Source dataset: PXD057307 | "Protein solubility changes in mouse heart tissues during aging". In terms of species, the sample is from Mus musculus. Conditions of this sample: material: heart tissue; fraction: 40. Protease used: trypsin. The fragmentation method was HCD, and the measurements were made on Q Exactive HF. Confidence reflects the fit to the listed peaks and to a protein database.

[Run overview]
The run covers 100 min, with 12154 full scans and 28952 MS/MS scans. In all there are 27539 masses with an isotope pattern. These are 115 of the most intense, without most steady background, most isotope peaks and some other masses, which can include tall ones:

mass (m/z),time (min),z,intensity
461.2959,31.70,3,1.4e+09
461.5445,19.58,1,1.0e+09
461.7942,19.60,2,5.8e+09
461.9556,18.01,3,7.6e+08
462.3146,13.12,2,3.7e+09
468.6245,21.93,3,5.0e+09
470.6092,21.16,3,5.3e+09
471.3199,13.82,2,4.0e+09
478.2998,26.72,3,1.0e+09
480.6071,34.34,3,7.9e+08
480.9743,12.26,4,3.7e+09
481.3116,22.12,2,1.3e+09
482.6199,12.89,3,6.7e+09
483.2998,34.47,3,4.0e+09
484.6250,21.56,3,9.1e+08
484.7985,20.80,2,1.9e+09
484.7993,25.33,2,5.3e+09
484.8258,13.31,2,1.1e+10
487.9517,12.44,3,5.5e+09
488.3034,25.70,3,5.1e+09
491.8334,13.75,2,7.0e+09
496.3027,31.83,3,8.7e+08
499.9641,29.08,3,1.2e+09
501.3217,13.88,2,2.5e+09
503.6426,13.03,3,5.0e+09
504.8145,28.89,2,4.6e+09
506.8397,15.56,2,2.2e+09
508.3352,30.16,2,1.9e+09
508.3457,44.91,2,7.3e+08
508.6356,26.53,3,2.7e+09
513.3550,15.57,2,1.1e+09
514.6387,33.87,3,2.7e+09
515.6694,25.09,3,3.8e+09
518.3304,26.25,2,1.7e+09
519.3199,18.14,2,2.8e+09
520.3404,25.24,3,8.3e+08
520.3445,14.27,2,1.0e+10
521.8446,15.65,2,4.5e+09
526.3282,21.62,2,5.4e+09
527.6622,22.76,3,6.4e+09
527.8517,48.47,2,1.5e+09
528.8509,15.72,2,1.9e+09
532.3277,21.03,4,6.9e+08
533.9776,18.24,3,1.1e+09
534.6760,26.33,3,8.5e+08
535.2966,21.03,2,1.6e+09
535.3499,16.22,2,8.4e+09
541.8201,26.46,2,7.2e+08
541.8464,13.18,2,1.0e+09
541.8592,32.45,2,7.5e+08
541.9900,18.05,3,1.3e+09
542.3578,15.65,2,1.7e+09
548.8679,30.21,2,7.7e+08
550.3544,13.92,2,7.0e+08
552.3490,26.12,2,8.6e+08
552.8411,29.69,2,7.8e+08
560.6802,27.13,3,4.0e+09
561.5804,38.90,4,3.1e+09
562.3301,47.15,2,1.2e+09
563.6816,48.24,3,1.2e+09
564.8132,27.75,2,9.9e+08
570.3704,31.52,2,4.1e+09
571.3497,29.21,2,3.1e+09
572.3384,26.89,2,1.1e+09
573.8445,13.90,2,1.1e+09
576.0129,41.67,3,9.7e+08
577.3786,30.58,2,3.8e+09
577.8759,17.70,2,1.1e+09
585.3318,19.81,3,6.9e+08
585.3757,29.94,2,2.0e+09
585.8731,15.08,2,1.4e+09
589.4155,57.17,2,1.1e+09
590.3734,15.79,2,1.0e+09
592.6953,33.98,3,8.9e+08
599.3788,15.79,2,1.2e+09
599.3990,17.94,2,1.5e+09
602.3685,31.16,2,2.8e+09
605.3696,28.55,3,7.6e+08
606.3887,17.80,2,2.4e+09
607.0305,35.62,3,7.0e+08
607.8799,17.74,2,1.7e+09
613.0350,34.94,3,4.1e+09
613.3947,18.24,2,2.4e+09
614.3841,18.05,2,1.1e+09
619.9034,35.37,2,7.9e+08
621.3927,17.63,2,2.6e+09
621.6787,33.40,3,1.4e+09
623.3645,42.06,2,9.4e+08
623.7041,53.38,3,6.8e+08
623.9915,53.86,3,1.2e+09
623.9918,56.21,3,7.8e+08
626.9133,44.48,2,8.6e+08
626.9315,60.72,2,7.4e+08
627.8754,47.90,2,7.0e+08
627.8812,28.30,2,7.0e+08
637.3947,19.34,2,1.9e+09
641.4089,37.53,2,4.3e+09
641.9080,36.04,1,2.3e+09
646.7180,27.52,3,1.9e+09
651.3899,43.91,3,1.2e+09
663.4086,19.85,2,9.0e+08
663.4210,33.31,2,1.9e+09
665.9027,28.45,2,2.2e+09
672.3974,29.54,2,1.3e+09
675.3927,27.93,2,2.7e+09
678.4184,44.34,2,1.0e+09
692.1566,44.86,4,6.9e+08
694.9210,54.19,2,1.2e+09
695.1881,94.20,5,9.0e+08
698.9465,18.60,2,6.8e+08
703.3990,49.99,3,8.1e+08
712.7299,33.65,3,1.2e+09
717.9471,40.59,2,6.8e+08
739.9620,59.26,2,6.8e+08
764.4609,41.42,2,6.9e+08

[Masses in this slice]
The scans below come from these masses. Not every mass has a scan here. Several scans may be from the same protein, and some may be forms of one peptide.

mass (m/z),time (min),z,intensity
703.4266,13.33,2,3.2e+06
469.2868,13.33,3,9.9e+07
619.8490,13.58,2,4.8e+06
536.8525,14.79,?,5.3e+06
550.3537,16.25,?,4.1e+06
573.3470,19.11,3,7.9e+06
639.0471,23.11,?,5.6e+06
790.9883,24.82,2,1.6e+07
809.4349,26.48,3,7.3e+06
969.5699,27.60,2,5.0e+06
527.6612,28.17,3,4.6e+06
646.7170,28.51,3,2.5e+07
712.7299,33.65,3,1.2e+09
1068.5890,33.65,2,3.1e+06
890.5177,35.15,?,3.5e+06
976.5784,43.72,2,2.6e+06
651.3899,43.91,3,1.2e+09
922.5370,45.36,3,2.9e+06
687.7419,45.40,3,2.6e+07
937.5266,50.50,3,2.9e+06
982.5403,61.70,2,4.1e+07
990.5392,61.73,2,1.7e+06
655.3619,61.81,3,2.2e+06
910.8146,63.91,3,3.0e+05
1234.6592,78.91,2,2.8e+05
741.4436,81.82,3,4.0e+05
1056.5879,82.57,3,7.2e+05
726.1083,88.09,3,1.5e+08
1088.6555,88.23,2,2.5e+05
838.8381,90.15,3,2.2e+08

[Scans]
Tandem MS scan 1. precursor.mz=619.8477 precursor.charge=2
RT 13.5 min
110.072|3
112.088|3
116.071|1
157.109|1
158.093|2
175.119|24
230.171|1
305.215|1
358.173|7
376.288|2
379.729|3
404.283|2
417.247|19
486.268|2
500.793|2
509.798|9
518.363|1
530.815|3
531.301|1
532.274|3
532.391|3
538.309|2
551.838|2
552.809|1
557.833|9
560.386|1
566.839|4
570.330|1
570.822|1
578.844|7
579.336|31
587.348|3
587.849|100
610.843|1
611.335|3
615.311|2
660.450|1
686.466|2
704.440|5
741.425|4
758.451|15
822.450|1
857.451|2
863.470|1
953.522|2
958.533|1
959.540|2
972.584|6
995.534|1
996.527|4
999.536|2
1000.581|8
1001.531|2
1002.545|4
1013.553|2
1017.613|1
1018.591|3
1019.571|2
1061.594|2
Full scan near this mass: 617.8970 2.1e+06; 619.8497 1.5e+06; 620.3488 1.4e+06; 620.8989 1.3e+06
Assigned peaks:
mz,ion
175.119,y1
417.247,y3
532.274,y4
404.283,b1
560.386,b2
822.450,b4
157.109,y1-H2O
158.093,y1-NH3
615.311,y5-CH4SO
758.451,b4-CH4SO
1000.581,b6-CH4SO
376.288,a1
532.391,a2
587.849,precursor-CH4SO^2
610.843,precursor-H2O^2
611.335,precursor-NH3^2
112.088,Imm-R-NH3
305.215,cleaved tag
Hits:
1. [TMTpro]-VRM[Oxidation]DLER | confident, 98%
Protein: Myosin-6 (Myh6, Q02566) (or a close relative)

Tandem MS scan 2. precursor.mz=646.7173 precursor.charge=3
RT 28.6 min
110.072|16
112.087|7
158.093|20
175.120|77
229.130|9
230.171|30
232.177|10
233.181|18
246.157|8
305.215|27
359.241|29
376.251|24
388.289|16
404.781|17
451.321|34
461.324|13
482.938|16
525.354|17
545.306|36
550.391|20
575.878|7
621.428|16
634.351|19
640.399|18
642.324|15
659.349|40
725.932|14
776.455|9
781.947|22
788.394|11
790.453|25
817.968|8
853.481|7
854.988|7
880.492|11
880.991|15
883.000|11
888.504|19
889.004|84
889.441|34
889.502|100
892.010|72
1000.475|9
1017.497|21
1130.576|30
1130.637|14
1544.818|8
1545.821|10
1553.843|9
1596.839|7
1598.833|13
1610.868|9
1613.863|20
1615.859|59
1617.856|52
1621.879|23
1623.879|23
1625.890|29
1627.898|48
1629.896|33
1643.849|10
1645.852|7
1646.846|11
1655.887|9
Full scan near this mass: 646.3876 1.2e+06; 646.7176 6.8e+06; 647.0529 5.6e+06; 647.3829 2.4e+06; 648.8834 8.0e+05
Assigned peaks:
mz,ion
175.120,y1
246.157,y2
359.241,y3
545.306,y5
659.349,y6
788.394,y7
889.441,y8
1017.497,y9
1130.576,y10
781.947,y11^2
376.251,b1
404.781,b2^2
461.324,b3^2
525.354,b4^2
575.878,b5^2
640.399,b6^2
725.932,b8^2
790.453,b9^2
158.093,y1-NH3
229.130,y2-NH3
642.324,y6-NH3
1000.475,y9-NH3
112.087,Imm-R-NH3
305.215,cleaved tag
Hits:
1. [TMTpro]-AK[TMTpro]LQTENGELAR | confident, 99%
Protein: Myosin-6 (Myh6, Q02566)

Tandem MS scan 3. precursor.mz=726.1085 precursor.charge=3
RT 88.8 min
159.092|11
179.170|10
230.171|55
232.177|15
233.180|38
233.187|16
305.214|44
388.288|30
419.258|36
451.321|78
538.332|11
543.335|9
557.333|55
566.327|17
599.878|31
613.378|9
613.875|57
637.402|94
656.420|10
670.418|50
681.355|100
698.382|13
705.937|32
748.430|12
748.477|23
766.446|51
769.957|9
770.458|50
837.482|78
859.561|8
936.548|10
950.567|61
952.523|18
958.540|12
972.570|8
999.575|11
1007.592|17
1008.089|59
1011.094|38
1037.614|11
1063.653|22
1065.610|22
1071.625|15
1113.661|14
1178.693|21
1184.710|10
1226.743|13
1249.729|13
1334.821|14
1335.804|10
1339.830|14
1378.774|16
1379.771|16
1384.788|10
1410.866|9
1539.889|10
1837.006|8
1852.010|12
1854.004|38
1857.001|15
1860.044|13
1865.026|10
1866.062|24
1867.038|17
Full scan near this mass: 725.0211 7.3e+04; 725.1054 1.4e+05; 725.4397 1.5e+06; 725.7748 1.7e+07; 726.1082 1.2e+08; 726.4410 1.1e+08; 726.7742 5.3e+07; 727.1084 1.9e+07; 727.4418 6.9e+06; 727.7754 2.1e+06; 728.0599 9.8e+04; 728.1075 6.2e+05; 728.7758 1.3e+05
Assigned peaks:
mz,ion
451.321,y1
637.402,y2
766.446,y3
837.482,y4
950.567,y5
1063.653,y6
748.477,y7^2
419.258,b1
566.327,b2
681.355,b3
1113.661,b4
557.333,b4^2
1226.743,b5
613.875,b5^2
1339.830,b6
670.418,b6^2
1410.866,b7
705.937,b7^2
770.458,b8^2
748.430,y3-H2O
538.332,a2
159.092,Imm-W
305.214,cleaved tag
Hits:
1. [TMTpro]-NFDK[TMTpro]ILAEWK[TMTpro] | confident, 99%
Protein: Myosin-6 (Myh6, Q02566) (or a close relative)

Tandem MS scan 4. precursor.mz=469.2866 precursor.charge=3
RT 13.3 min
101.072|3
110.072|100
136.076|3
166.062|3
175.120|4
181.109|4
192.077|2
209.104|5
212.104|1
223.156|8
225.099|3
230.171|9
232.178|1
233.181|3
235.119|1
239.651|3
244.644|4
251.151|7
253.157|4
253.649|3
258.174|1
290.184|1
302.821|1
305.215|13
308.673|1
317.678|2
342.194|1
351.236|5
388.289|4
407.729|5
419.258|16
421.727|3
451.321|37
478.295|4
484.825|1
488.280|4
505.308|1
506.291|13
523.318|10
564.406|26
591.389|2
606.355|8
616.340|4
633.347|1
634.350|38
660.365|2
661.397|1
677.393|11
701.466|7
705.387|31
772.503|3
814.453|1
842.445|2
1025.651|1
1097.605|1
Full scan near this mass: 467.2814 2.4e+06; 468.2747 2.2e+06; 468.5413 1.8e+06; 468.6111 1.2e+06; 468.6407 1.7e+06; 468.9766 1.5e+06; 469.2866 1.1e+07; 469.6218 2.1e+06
Assigned peaks:
mz,ion
451.321,y1
564.406,y2
701.466,y3
351.236,y3^2
772.503,y4
258.174,y4^3
419.258,b1
506.291,b2
634.350,b3
705.387,b4
842.445,b5
421.727,b5^2
488.280,b2-H2O
616.340,b3-H2O
478.295,a2
606.355,a3
677.393,a4
814.453,a5
181.109,int. AH-CO
209.104,int. AH
223.156,int. HL-CO
251.151,int. HL
101.072,Imm-Q
110.072,Imm-H
305.215,cleaved tag
Hits:
1. [TMTpro]-NSQAHLK[TMTpro] | confident, 99%
Protein: Myosin-6 (Myh6, Q02566)

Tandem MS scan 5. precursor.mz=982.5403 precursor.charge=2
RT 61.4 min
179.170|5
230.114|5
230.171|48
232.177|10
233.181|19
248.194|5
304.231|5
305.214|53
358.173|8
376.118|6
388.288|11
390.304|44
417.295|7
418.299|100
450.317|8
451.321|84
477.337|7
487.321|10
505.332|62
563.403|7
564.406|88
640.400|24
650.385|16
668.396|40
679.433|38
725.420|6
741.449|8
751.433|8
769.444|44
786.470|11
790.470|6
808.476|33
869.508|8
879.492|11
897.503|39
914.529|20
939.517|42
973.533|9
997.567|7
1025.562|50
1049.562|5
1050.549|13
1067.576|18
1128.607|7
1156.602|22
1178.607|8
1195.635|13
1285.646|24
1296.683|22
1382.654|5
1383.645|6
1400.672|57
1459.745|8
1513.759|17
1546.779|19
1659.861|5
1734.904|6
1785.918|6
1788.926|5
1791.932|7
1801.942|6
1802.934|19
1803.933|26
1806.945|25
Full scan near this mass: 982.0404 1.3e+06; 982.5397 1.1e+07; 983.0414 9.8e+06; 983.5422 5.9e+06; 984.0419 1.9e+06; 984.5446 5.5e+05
Assigned peaks:
mz,ion
451.321,y1
564.406,y2
679.433,y3
808.476,y4
939.517,y5
1067.576,y6
1195.635,y7
1296.683,y8
1459.745,y9
1546.779,y10
418.299,b1
505.332,b2
668.396,b3
769.444,b4
897.503,b5
1025.562,b6
1156.602,b7
1285.646,b8
1400.672,b9
1513.759,b10
790.470,y4-H2O
1049.562,y6-H2O
1050.549,y6-NH3
1178.607,y7-NH3
487.321,b2-H2O
650.385,b3-H2O
751.433,b4-H2O
879.492,b5-H2O
1382.654,b9-H2O
1383.645,b9-NH3
390.304,a1
477.337,a2
640.400,a3
741.449,a4
869.508,a5
997.567,a6
1128.607,a7
973.533,precursor-H2O^2
230.114,int. TQ
358.173,int. TQQ
376.118,int. MED
305.214,cleaved tag
Hits:
1. [TMTpro]-LSYTQQMEDLK[TMTpro] | confident, 99%
Protein: Myosin-6 (Myh6, Q02566)

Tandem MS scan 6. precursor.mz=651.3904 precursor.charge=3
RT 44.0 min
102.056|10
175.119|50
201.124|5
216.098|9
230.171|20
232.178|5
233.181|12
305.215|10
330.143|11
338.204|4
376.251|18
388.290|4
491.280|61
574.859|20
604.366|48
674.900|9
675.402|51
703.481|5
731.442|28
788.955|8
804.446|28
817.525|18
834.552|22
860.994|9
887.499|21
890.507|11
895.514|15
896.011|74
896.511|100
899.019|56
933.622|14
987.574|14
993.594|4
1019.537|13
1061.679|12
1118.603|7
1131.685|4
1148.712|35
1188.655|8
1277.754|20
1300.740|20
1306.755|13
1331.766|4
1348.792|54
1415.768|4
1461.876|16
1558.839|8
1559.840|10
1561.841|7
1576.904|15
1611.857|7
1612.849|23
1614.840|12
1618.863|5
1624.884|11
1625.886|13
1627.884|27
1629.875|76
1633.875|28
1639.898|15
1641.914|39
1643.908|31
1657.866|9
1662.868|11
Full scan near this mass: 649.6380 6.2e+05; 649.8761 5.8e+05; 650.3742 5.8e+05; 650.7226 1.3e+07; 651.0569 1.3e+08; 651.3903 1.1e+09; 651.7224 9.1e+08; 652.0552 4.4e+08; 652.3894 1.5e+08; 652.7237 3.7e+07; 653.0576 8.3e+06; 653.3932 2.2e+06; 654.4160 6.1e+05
Assigned peaks:
mz,ion
175.119,y1
834.552,y4
933.622,y5
1061.679,y6
1148.712,y7
574.859,y7^2
1277.754,y8
1348.792,y9
674.900,y9^2
1461.876,y10
731.442,y10^2
1576.904,y11
788.955,y11^2
376.251,b1
491.280,b2
604.366,b3
675.402,b4
804.446,b5
1019.537,b7
1118.603,b8
703.481,y3-NH3
817.525,y4-NH3
1131.685,y7-NH3
1331.766,y9-NH3
216.098,int. SQ
102.056,Imm-E
305.215,cleaved tag
Hits:
1. [TMTpro]-ADIAESQVNK[TMTpro]LR | confident, 99%
Protein: Myosin-6 (Myh6, Q02566) (or a close relative)

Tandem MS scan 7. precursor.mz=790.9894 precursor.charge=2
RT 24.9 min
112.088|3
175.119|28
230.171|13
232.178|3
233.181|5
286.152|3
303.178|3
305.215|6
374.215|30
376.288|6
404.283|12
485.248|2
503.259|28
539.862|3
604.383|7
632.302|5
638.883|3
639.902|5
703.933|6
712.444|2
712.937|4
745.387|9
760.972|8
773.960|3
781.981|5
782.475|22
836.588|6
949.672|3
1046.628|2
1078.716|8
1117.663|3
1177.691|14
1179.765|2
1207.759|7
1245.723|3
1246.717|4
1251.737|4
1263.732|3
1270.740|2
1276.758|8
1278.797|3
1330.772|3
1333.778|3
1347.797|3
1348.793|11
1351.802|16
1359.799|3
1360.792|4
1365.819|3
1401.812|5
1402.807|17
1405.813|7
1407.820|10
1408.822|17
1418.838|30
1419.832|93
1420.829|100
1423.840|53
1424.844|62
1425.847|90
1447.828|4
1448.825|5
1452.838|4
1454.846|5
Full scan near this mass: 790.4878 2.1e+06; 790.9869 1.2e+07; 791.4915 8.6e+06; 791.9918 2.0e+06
Assigned peaks:
mz,ion
175.119,y1
303.178,y2
374.215,y3
503.259,y4
632.302,y5
745.387,y6
1177.691,y7
404.283,b1
836.588,b2
949.672,b3
1078.716,b4
539.862,b4^2
1207.759,b5
604.383,b5^2
1278.797,b6
639.902,b6^2
703.933,b7^2
286.152,y2-NH3
485.248,y4-H2O
376.288,a1
1179.765,a5
781.981,precursor-H2O^2
782.475,precursor-NH3^2
112.088,Imm-R-NH3
305.215,cleaved tag
Hits:
1. [TMTpro]-VK[TMTpro]LEEAQR | confident, 99%
Protein: Myosin-6 (Myh6, Q02566)

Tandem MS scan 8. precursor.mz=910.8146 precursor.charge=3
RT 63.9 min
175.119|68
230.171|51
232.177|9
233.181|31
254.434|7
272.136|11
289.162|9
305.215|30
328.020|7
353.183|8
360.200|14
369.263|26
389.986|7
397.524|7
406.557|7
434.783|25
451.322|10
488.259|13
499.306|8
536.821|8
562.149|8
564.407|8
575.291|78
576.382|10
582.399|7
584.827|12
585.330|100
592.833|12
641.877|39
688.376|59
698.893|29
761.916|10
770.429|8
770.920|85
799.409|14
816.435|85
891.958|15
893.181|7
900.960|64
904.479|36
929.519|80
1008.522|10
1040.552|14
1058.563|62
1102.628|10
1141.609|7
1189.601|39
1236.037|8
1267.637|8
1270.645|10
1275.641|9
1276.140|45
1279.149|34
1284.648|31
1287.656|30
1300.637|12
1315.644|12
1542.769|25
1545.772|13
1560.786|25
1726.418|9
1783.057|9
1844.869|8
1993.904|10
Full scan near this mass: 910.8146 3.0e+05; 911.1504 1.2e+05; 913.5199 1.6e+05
Assigned peaks:
mz,ion
175.119,y1
289.162,y2
360.200,y3
488.259,y4
575.291,y5
688.376,y6
816.435,y7
929.519,y8
1058.563,y9
1993.904,y17
369.263,b1^2
434.783,b2^2
499.306,b3^2
585.330,b5^2
641.877,b6^2
698.893,b7^2
272.136,y2-NH3
799.409,y7-NH3
1040.552,y9-H2O
1270.645,y11-CH4SO
305.215,cleaved tag
Hits:
1. [TMTpro]-K[TMTpro]MEGDLNEM[Oxidation]EIQLSQANR | confident, 99%
Protein: Myosin-6 (Myh6, Q02566)

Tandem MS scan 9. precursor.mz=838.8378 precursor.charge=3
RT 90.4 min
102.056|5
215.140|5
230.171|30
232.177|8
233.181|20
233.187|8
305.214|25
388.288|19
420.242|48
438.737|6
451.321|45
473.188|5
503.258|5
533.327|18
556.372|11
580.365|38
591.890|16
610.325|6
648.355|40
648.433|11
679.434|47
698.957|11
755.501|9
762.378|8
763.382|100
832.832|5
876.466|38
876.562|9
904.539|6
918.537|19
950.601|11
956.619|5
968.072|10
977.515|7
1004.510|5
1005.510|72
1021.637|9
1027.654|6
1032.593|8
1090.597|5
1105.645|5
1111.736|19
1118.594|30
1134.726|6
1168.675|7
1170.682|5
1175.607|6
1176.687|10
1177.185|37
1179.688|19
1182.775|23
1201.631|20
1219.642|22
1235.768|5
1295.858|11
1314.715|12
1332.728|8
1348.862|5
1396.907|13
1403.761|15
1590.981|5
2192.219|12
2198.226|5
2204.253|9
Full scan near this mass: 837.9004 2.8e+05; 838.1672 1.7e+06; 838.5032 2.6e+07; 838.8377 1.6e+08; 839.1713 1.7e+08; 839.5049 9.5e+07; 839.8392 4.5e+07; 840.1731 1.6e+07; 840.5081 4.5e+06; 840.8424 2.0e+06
Assigned peaks:
mz,ion
451.321,y1
580.365,y2
679.434,y3
1111.736,y4
556.372,y4^2
1182.775,y5
591.890,y5^2
1295.858,y6
648.433,y6^2
1396.907,y7
698.957,y7^2
755.501,y8^2
876.562,y10^2
420.242,b1
533.327,b2
648.355,b3
763.382,b4
876.466,b5
1005.510,b6
1118.594,b7
1219.642,b8
1332.728,b9
1403.761,b10
918.537,b11^2
968.072,b12^2
1032.593,b13^2
1201.631,b8-H2O
1314.715,b9-H2O
977.515,a6
1090.597,a7
832.832,precursor-H2O^3
215.140,int. LT
473.188,int. DDLE
102.056,Imm-E
305.214,cleaved tag
Hits:
1. [TMTpro]-DIDDLELTLAK[TMTpro]VEK[TMTpro] | confident, 99%
Protein: Myosin-6 (Myh6, Q02566) (or a close relative)

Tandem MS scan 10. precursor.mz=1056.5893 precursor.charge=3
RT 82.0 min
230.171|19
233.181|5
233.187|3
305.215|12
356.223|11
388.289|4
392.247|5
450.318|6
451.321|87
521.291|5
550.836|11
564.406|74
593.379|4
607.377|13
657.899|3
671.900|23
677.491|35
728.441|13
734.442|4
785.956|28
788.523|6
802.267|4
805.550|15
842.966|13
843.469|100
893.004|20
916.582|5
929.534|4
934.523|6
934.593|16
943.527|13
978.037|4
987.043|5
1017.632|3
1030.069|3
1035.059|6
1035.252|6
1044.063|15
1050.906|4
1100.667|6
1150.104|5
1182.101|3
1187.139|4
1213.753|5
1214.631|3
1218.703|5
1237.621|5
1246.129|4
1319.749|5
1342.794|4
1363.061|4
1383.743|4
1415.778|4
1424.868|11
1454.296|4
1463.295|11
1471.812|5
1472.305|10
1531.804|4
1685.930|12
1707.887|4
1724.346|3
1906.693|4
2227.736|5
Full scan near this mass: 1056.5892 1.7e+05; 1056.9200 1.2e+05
Assigned peaks:
mz,ion
451.321,y1
564.406,y2
677.491,y3
805.550,y4
934.593,y5
1383.743,y9
392.247,b1
521.291,b2
1100.667,b4
550.836,b4^2
1213.753,b5
607.377,b5^2
1342.794,b6
671.900,b6^2
728.441,b7^2
785.956,b8^2
1685.930,b9
843.469,b9^2
893.004,b10^2
943.527,b11^2
987.043,b12^2
1044.063,b13^2
1182.101,b15^2
1246.129,b16^2
788.523,y4-NH3
916.582,y5-H2O
1017.632,y6-CH4SO
1218.703,y8-CH4SO
1319.749,y9-CH4SO
934.523,b11-H2O^2
978.037,b12-H2O^2
1035.059,b13-H2O^2
1237.621,b16-NH3^2
1035.252,precursor-CH4SO^3
1050.906,precursor-NH3^3
305.215,cleaved tag
Hits:
1. [TMTpro]-SEFK[TMTpro]LELDDVTSNM[Oxidation]EQIIK[TMTpro] | confident, 99%
Protein: Myosin-6 (Myh6, Q02566) (or a close relative)

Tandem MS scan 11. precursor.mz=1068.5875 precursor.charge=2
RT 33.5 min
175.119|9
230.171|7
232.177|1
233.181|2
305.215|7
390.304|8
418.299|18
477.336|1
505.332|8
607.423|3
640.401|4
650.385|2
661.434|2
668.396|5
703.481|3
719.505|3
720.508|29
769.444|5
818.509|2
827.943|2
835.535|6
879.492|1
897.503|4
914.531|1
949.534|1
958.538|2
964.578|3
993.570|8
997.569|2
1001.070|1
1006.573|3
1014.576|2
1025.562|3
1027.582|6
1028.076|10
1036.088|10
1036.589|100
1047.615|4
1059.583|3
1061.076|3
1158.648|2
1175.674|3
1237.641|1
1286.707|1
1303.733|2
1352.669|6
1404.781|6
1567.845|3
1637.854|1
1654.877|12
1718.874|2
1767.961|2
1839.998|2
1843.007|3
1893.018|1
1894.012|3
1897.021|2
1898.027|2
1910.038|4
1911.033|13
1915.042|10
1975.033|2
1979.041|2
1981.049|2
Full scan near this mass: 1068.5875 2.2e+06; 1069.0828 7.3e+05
Against scan 5, the neutral mass is about 172.09 Da heavier. The peaks in common include scan 5's b1, b2, b3, b4, b5 and b6. Shifted by that mass: scan 5's y10 to 1718.874 (y11 here).
Assigned peaks:
mz,ion
175.119,y1
607.423,y2
720.508,y3
835.535,y4
964.578,y5
1718.874,y11
418.299,b1
505.332,b2
668.396,b3
769.444,b4
897.503,b5
1025.562,b6
703.481,y3-NH3
818.509,y4-NH3
1047.615,y6-CH4SO
1175.674,y7-CH4SO
1303.733,y8-CH4SO
1404.781,y9-CH4SO
1567.845,y10-CH4SO
1654.877,y11-CH4SO
650.385,b3-H2O
879.492,b5-H2O
1237.641,b8-CH4SO
1352.669,b9-CH4SO
390.304,a1
477.336,a2
640.401,a3
997.569,a6
1036.589,precursor-CH4SO^2
1059.583,precursor-H2O^2
305.215,cleaved tag
Hits:
1. [TMTpro]-LSYTQQM[Oxidation]EDLK[TMTpro]R | confident, 99%
Protein: Myosin-6 (Myh6, Q02566)

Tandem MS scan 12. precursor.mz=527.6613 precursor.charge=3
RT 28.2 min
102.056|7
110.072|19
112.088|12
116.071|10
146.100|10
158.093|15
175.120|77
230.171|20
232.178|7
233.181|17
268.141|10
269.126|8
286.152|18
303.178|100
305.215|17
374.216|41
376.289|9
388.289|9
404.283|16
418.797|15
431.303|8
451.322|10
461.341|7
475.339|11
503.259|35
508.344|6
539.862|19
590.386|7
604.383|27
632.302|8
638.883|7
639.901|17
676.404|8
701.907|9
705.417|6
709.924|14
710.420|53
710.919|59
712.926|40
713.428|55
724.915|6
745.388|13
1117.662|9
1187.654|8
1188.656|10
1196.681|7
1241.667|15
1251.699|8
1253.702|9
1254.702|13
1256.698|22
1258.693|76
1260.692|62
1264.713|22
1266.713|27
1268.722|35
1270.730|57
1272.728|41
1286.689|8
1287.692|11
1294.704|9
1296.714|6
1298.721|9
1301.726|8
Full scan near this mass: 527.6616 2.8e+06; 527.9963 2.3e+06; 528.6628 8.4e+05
The same neutral mass as scan 7, at another charge, but 3 min later. The peaks in common include scan 7's b5^2, b6^2, y1, y2, y3, y4, y5 and y6.
Assigned peaks:
mz,ion
175.120,y1
303.178,y2
374.216,y3
503.259,y4
632.302,y5
745.388,y6
404.283,b1
418.797,b2^2
475.339,b3^2
539.862,b4^2
604.383,b5^2
639.901,b6^2
158.093,y1-NH3
286.152,y2-NH3
376.289,a1
102.056,Imm-E
112.088,Imm-R-NH3
305.215,cleaved tag
Hits:
1. [TMTpro]-VK[TMTpro]LEEAQR | confident, 99%
Protein: Myosin-6 (Myh6, Q02566)

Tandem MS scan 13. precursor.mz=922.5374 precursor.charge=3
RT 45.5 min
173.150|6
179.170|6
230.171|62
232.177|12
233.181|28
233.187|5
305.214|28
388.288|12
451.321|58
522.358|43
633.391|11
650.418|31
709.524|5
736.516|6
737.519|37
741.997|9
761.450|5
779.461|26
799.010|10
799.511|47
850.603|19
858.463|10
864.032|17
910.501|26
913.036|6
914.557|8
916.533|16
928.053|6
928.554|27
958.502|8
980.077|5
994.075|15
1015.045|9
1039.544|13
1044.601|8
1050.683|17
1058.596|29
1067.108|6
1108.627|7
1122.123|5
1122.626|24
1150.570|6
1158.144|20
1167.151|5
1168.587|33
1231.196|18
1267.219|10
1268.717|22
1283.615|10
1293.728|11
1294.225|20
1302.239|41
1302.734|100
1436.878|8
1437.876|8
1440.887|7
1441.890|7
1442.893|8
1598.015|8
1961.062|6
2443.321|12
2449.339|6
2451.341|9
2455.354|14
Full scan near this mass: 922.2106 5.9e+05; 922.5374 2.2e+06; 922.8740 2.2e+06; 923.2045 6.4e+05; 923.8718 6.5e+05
Assigned peaks:
mz,ion
451.321,y1
522.358,y2
650.418,y3
779.461,y4
910.501,y5
1039.544,y6
1168.587,y7
1283.615,y8
858.463,y9^2
958.502,y11^2
1015.045,y12^2
737.519,b1
850.603,b2
1050.683,b4
741.997,b5^2
1598.015,b6
799.511,b6^2
864.032,b7^2
928.554,b8^2
994.075,b9^2
1058.596,b10^2
1122.626,b11^2
1158.144,b12^2
633.391,y3-NH3
761.450,y4-H2O
1150.570,y7-H2O
709.524,a1
916.533,precursor-H2O^3
305.214,cleaved tag
Hits:
1. [TMTpro]-K[TMTpro]LAEK[TMTpro]DEEMEQAK[TMTpro] | confident, 99%
Protein: Myosin-6 (Myh6, Q02566) (or a close relative)

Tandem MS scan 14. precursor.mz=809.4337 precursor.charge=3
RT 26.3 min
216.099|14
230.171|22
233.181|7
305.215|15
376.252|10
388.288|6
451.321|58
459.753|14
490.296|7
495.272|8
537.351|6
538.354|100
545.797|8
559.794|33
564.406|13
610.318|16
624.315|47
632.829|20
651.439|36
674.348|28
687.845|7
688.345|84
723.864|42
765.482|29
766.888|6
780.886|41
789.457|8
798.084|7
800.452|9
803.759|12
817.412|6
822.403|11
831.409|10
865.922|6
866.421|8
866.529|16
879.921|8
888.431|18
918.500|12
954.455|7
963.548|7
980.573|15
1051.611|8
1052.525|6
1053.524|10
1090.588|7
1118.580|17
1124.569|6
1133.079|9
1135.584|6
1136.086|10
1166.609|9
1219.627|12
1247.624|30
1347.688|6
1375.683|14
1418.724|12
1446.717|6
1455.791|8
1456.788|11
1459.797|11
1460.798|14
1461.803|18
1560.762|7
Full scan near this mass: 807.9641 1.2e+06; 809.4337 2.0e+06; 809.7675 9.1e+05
Assigned peaks:
mz,ion
451.321,y1
538.354,y2
651.439,y3
765.482,y4
866.529,y5
980.573,y6
1051.611,y7
789.457,b4
918.500,b5
459.753,b5^2
495.272,b6^2
1118.580,b7
559.794,b7^2
1247.624,b8
624.315,b8^2
1375.683,b9
688.345,b9^2
1446.717,b10
723.864,b10^2
1560.762,b11
780.886,b11^2
831.409,b12^2
888.431,b13^2
963.548,y6-NH3
822.403,b12-H2O^2
879.921,b13-NH3^2
1090.588,a7
1219.627,a8
1347.688,a9
1418.724,a10
803.759,precursor-NH3^3
216.099,int. NT
305.215,cleaved tag
Hits:
1. [TMTpro]-RQAEEAEEQANTNLSK[TMTpro] | confident, 99%
Protein: Myosin-6 (Myh6, Q02566) (or a close relative)

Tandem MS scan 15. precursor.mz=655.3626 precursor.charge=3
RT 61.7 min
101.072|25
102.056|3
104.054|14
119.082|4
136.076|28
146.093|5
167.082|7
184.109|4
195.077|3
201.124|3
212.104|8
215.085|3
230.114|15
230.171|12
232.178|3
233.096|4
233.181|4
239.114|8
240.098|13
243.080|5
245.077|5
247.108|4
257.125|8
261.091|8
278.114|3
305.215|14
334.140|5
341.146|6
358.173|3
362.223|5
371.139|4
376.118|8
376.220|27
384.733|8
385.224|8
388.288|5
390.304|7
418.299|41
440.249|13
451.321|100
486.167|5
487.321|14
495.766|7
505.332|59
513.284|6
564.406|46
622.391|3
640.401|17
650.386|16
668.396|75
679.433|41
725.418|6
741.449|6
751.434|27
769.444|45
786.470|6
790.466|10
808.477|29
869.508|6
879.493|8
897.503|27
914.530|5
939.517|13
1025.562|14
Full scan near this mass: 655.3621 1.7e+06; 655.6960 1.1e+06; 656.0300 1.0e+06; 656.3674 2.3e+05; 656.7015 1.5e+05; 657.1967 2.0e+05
Same neutral mass as scan 5, at another charge and at about the same time. Recurring here: scan 5's b4, b5, b6, y1, y2, y3, y4 and y5.
Assigned peaks:
mz,ion
451.321,y1
564.406,y2
679.433,y3
808.477,y4
939.517,y5
418.299,b1
505.332,b2
668.396,b3
769.444,b4
897.503,b5
1025.562,b6
790.466,y4-H2O
487.321,b2-H2O
650.386,b3-H2O
751.434,b4-H2O
879.493,b5-H2O
390.304,a1
640.401,a3
741.449,a4
869.508,a5
212.104,int. TQ-H2O
230.114,int. TQ
233.096,int. ME-CO
243.080,int. ME-H2O
245.077,int. ED
257.125,int. QQ
261.091,int. ME
358.173,int. TQQ
376.118,int. MED
101.072,Imm-Q
102.056,Imm-E
104.054,Imm-M
136.076,Imm-Y
305.215,cleaved tag
Hits:
1. [TMTpro]-LSYTQQMEDLK[TMTpro] | confident, 99%
Protein: Myosin-6 (Myh6, Q02566)

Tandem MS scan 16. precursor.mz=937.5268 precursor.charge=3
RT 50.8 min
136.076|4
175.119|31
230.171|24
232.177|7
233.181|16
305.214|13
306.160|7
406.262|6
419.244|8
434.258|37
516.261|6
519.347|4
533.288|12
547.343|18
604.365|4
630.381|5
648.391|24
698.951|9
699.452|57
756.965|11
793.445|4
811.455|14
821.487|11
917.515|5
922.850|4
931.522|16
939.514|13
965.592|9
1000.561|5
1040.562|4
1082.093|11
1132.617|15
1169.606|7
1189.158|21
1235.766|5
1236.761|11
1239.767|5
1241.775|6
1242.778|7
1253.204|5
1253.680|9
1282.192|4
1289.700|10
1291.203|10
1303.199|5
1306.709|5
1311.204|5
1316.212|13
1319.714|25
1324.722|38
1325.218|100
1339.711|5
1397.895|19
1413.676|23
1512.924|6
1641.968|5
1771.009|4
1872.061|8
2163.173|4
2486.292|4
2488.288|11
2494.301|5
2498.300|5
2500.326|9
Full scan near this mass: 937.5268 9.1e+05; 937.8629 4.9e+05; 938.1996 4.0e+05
Assigned peaks:
mz,ion
175.119,y1
306.160,y2
419.244,y3
533.288,y4
965.592,y5
1397.895,y6
699.452,y6^2
1512.924,y7
756.965,y7^2
1641.968,y8
821.487,y8^2
1771.009,y9
1872.061,y10
1000.561,y11^2
2163.173,y12
1082.093,y12^2
1132.617,y13^2
1189.158,y14^2
434.258,b1
547.343,b2
648.391,b3
811.455,b4
939.514,b5
1040.562,b6
1169.606,b7
1413.676,b9
1253.204,b13^2
516.261,y4-NH3
630.381,b3-H2O
793.445,b4-H2O
406.262,a1
519.347,a2
931.522,precursor-H2O^3
136.076,Imm-Y
305.214,cleaved tag
Hits:
1. [TMTpro]-ELTYQTEEDK[TMTpro]K[TMTpro]NLMR | confident, 99%
Protein: Myosin-6 (Myh6, Q02566)

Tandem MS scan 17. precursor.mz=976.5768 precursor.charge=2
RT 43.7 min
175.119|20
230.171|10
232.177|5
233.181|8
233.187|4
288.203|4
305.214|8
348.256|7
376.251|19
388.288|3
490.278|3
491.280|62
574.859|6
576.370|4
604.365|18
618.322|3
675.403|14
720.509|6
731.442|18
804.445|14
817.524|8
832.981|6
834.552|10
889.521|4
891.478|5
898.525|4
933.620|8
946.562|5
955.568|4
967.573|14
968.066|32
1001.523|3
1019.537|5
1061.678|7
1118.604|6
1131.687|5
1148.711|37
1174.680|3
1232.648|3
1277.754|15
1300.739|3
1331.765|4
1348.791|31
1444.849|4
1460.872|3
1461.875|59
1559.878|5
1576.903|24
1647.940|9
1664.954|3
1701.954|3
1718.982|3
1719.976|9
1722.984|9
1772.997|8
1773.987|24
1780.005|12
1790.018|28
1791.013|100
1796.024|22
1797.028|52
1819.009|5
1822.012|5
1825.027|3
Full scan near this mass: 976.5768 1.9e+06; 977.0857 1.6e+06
The same neutral mass as scan 6, at another charge and at about the same time. Shared peaks include scan 6's y6, y7, y7^2, y8, y9, y10, y10^2 and y11.
Assigned peaks:
mz,ion
175.119,y1
288.203,y2
720.509,y3
834.552,y4
933.620,y5
1061.678,y6
1148.711,y7
574.859,y7^2
1277.754,y8
1348.791,y9
1461.875,y10
731.442,y10^2
1576.903,y11
376.251,b1
491.280,b2
604.365,b3
675.403,b4
804.445,b5
891.478,b6
1019.537,b7
1118.604,b8
1232.648,b9
1664.954,b10
832.981,b10^2
889.521,b11^2
817.524,y4-NH3
1131.687,y7-NH3
1331.765,y9-NH3
1444.849,y10-NH3
1559.878,y11-NH3
1001.523,b7-H2O
348.256,a1
576.370,a3
967.573,precursor-H2O^2
968.066,precursor-NH3^2
305.214,cleaved tag
Hits:
1. [TMTpro]-ADIAESQVNK[TMTpro]LR | confident, 99%
Protein: Myosin-6 (Myh6, Q02566) (or a close relative)

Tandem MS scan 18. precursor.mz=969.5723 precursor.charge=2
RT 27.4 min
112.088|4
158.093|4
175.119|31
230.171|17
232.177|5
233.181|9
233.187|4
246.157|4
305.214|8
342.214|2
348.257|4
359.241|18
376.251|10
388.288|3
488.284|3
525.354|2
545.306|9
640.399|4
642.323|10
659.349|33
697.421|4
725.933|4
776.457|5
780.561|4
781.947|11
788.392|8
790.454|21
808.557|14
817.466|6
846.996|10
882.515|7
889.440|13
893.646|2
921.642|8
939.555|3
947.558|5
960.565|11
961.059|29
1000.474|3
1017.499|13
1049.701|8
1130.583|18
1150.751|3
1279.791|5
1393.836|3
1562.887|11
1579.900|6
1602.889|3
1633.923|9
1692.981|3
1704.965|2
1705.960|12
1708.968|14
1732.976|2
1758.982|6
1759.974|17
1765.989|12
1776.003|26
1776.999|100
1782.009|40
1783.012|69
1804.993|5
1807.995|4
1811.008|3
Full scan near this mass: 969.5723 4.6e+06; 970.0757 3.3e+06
Same neutral mass as scan 2, in a different charge state. The peaks in common include scan 2's y3, y5, y6, y7, y8, y9, y10 and y11^2.
Assigned peaks:
mz,ion
175.119,y1
246.157,y2
359.241,y3
488.284,y4
545.306,y5
659.349,y6
788.392,y7
889.440,y8
1017.499,y9
1130.583,y10
1562.887,y11
781.947,y11^2
376.251,b1
808.557,b2
921.642,b3
1049.701,b4
1150.751,b5
1279.791,b6
640.399,b6^2
1393.836,b7
697.421,b7^2
725.933,b8^2
1579.900,b9
790.454,b9^2
1692.981,b10
846.996,b10^2
882.515,b11^2
158.093,y1-NH3
342.214,y3-NH3
642.323,y6-NH3
1000.474,y9-NH3
348.257,a1
780.561,a2
893.646,a3
960.565,precursor-H2O^2
961.059,precursor-NH3^2
112.088,Imm-R-NH3
305.214,cleaved tag
Hits:
1. [TMTpro]-AK[TMTpro]LQTENGELAR | confident, 99%
Protein: Myosin-6 (Myh6, Q02566)

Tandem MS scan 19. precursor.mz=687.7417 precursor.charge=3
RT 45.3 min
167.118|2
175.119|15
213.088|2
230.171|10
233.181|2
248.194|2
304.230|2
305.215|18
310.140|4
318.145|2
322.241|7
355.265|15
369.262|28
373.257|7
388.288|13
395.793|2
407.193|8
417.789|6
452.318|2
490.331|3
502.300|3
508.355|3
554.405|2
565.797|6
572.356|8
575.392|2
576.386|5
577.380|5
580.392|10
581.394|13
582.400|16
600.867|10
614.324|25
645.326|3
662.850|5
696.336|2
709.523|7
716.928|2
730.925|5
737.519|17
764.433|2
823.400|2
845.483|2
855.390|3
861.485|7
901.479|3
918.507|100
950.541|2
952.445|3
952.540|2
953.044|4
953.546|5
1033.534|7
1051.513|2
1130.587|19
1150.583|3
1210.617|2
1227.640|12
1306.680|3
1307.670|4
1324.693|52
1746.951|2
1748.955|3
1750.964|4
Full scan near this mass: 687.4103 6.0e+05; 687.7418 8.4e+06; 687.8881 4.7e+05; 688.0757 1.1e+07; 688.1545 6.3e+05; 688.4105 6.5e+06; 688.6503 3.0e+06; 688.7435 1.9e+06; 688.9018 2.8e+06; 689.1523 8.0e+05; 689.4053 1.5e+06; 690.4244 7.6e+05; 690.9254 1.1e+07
Assigned peaks:
mz,ion
175.119,y1
373.257,y3
502.300,y4
764.433,y6
861.485,y7
918.507,y8
1033.534,y9
1130.587,y10
565.797,y10^2
1227.640,y11
614.324,y11^2
1324.693,y12
662.850,y12^2
737.519,b1
369.262,b1^2
417.789,b2^2
572.356,b5^2
600.867,b6^2
730.925,b8^2
901.479,y8-NH3
1210.617,y11-NH3
1306.680,y12-H2O
1307.670,y12-NH3
709.523,a1
213.088,int. PD
310.140,int. PPD
318.145,int. GPY
407.193,int. PPPD
305.215,cleaved tag
Hits:
1. [TMTpro]-K[TMTpro]PPPDGPYVEVVR | confident, 99%
Protein: Glutathione S-transferase A4 (Gsta4, P24472)

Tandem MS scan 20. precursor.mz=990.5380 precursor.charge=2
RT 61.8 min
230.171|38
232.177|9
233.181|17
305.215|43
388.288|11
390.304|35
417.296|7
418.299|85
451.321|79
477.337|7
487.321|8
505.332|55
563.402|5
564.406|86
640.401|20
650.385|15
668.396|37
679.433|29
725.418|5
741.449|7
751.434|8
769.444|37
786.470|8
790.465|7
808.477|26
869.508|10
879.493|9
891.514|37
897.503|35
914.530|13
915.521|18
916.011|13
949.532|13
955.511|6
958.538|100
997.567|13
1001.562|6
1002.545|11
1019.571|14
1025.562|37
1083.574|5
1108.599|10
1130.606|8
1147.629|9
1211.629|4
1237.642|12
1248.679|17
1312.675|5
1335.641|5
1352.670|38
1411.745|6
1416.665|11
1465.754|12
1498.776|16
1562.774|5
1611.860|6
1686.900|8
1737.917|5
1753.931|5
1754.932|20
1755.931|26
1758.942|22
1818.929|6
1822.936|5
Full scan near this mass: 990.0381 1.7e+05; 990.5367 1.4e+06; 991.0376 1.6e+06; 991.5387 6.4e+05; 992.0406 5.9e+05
Against scan 5, the neutral mass is about 16.00 Da heavier. Shared peaks include that scan's b3, b4, b5, b6, y1, y2, y3 and y4. Moved by the same mass: scan 5's b9 to 1416.665, y5 to 955.511, y6 to 1083.574, y7 to 1211.629, y8 to 1312.675.
Assigned peaks:
mz,ion
451.321,y1
564.406,y2
679.433,y3
808.477,y4
955.511,y5
1083.574,y6
1211.629,y7
1312.675,y8
1562.774,y10
418.299,b1
505.332,b2
668.396,b3
769.444,b4
897.503,b5
1025.562,b6
1416.665,b9
790.465,y4-H2O
891.514,y5-CH4SO
1019.571,y6-CH4SO
1147.629,y7-CH4SO
1248.679,y8-CH4SO
1411.745,y9-CH4SO
1498.776,y10-CH4SO
487.321,b2-H2O
650.385,b3-H2O
751.434,b4-H2O
879.493,b5-H2O
1108.599,b7-CH4SO
1237.642,b8-CH4SO
1352.670,b9-CH4SO
1465.754,b10-CH4SO
390.304,a1
477.337,a2
640.401,a3
741.449,a4
869.508,a5
997.567,a6
958.538,precursor-CH4SO^2
305.215,cleaved tag
Hits:
1. [TMTpro]-LSYTQQM[Oxidation]EDLK[TMTpro] | confident, 99%
Protein: Myosin-6 (Myh6, Q02566)

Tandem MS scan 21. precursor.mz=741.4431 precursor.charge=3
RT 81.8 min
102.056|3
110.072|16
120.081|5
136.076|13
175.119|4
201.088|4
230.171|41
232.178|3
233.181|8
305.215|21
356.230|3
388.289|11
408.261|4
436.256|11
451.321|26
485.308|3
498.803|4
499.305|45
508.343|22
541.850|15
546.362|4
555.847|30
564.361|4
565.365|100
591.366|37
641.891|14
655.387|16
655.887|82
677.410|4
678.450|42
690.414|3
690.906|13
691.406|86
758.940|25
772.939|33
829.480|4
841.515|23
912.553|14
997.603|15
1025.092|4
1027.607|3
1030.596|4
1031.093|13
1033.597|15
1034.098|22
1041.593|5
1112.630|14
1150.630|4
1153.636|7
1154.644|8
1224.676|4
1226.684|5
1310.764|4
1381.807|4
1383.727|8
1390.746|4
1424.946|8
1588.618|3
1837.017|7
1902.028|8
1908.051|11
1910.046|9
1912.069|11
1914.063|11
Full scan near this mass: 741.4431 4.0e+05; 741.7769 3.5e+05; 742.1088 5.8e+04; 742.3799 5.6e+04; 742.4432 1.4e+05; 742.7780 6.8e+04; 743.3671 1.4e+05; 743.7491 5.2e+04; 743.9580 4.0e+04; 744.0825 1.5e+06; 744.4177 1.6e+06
Assigned peaks:
mz,ion
451.321,y1
508.343,y2
565.365,y3
678.450,y4
841.515,y5
912.553,y6
1041.593,y7
1112.630,y8
436.256,b1
997.603,b3
499.305,b3^2
555.847,b4^2
591.366,b5^2
1310.764,b6
655.887,b6^2
1381.807,b7
691.406,b7^2
772.939,b8^2
829.480,b9^2
408.261,a1
201.088,int. AE
102.056,Imm-E
136.076,Imm-Y
305.215,cleaved tag
Hits:
1. [TMTpro]-MK[TMTpro]EIAEAYLGGK[TMTpro] | confident, 99%
Protein: Heat shock-related 70 kDa protein 2 (Hspa2, P17156)

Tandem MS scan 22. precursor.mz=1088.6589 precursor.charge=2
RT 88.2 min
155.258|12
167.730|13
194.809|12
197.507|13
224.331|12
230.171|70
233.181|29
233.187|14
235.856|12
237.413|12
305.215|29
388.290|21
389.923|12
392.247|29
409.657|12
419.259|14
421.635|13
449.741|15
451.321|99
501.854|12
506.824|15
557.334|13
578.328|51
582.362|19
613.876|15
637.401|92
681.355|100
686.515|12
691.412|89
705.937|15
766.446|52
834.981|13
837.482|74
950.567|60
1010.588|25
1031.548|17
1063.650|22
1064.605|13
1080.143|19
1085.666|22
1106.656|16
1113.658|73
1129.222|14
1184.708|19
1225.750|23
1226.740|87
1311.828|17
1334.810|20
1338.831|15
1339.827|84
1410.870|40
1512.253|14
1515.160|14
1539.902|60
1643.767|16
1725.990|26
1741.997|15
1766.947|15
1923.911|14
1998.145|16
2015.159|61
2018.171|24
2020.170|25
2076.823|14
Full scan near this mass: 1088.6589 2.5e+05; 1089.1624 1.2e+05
Same neutral mass as scan 3, at another charge. Recurring here: scan 3's b7, b7^2, y1, y2, y3, y4, y5 and y6.
Assigned peaks:
mz,ion
451.321,y1
637.401,y2
766.446,y3
837.482,y4
950.567,y5
1063.650,y6
419.259,b1
681.355,b3
1113.658,b4
1226.740,b5
613.876,b5^2
1339.827,b6
1410.870,b7
705.937,b7^2
1539.902,b8
1725.990,b9
1085.666,a4
1311.828,a6
1080.143,precursor-NH3^2
305.215,cleaved tag
Hits:
1. [TMTpro]-NFDK[TMTpro]ILAEWK[TMTpro] | confident, 99%
Protein: Myosin-6 (Myh6, Q02566) (or a close relative)

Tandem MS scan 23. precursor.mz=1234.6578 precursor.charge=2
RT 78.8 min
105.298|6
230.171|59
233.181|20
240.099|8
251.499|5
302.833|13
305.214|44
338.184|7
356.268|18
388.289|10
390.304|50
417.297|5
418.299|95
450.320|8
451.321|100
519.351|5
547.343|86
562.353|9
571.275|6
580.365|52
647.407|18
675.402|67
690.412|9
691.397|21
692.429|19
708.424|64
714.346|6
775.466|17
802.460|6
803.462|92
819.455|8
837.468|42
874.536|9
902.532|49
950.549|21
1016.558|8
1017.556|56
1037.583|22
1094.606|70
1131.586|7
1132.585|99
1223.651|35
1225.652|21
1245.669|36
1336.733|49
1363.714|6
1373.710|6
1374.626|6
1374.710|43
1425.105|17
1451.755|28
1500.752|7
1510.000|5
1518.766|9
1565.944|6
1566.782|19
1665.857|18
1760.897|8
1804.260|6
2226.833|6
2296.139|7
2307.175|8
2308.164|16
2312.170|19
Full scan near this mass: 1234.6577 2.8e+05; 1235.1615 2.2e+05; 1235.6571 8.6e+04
Assigned peaks:
mz,ion
451.321,y1
580.365,y2
708.424,y3
837.468,y4
950.549,y5
1037.583,y6
1094.606,y7
1223.651,y8
1336.733,y9
1451.755,y10
1566.782,y11
1665.857,y12
418.299,b1
547.343,b2
675.402,b3
803.462,b4
902.532,b5
1017.556,b6
1132.585,b7
1245.669,b8
1374.710,b9
1518.766,b11
1760.897,b13
562.353,y2-H2O
690.412,y3-H2O
691.397,y3-NH3
819.455,y4-H2O
1500.752,b11-H2O
390.304,a1
519.351,a2
647.407,a3
775.466,a4
874.536,a5
1225.652,precursor-H2O^2
305.214,cleaved tag
Hits:
1. [TMTpro]-LEQQVDDLEGSLEQEK[TMTpro] | confident, 99%
Protein: Myosin-6 (Myh6, Q02566) (or a close relative)

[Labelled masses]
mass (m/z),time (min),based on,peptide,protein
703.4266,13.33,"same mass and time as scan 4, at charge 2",[TMTpro]-NSQAHLK[TMTpro],Myh6
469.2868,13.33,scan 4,[TMTpro]-NSQAHLK[TMTpro],Myh6
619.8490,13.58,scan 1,[TMTpro]-VRM[Oxidation]DLER,Myh6 (or a close relative)
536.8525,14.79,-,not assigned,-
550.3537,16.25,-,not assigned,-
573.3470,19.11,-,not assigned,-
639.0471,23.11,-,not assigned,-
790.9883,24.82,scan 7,[TMTpro]-VK[TMTpro]LEEAQR,Myh6
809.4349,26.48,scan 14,[TMTpro]-RQAEEAEEQANTNLSK[TMTpro],Myh6 (or a close relative)
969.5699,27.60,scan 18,[TMTpro]-AK[TMTpro]LQTENGELAR,Myh6
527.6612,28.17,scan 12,[TMTpro]-VK[TMTpro]LEEAQR,Myh6
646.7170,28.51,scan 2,[TMTpro]-AK[TMTpro]LQTENGELAR,Myh6
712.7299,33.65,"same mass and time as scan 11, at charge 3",[TMTpro]-LSYTQQM[Oxidation]EDLK[TMTpro]R,Myh6
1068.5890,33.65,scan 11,[TMTpro]-LSYTQQM[Oxidation]EDLK[TMTpro]R,Myh6
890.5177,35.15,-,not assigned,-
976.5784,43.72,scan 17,[TMTpro]-ADIAESQVNK[TMTpro]LR,Myh6 (or a close relative)
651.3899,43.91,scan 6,[TMTpro]-ADIAESQVNK[TMTpro]LR,Myh6 (or a close relative)
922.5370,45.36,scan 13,[TMTpro]-K[TMTpro]LAEK[TMTpro]DEEMEQAK[TMTpro],Myh6 (or a close relative)
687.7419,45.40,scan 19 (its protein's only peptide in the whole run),[TMTpro]-K[TMTpro]PPPDGPYVEVVR,Gsta4 (rests on one peptide)
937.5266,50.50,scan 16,[TMTpro]-ELTYQTEEDK[TMTpro]K[TMTpro]NLMR,Myh6
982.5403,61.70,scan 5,[TMTpro]-LSYTQQMEDLK[TMTpro],Myh6
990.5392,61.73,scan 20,[TMTpro]-LSYTQQM[Oxidation]EDLK[TMTpro],Myh6
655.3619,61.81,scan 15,[TMTpro]-LSYTQQMEDLK[TMTpro],Myh6
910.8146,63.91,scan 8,[TMTpro]-K[TMTpro]MEGDLNEM[Oxidation]EIQLSQANR,Myh6
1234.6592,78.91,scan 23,[TMTpro]-LEQQVDDLEGSLEQEK[TMTpro],Myh6 (or a close relative)
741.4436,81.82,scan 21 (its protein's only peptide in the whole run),[TMTpro]-MK[TMTpro]EIAEAYLGGK[TMTpro],Hspa2 (rests on one peptide)
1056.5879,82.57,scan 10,[TMTpro]-SEFK[TMTpro]LELDDVTSNM[Oxidation]EQIIK[TMTpro],Myh6 (or a close relative)
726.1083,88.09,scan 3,[TMTpro]-NFDK[TMTpro]ILAEWK[TMTpro],Myh6 (or a close relative)
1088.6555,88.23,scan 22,[TMTpro]-NFDK[TMTpro]ILAEWK[TMTpro],Myh6 (or a close relative)
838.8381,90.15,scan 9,[TMTpro]-DIDDLELTLAK[TMTpro]VEK[TMTpro],Myh6 (or a close relative)

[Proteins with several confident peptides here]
- Scans 1, 2, 3, 4, 5, 6, 7, 8, 9, 10, 11, 12, 13, 14, 15, 16, 17, 18, 20, 22 and 23: 15 peptides of Myosin-6 (Myh6, Q02566). These scans cover residues 955-968, 1029-1044, 1046-1052, 1224-1242, 1263-1270, 1280-1291, 1308-1319, 1450-1459, 1577-1589, 1619-1636, 1647-1653, 1851-1865, 1882-1897 and 1912-1923 of its 1938 residues. 8 of the peptides could also come from a close relative.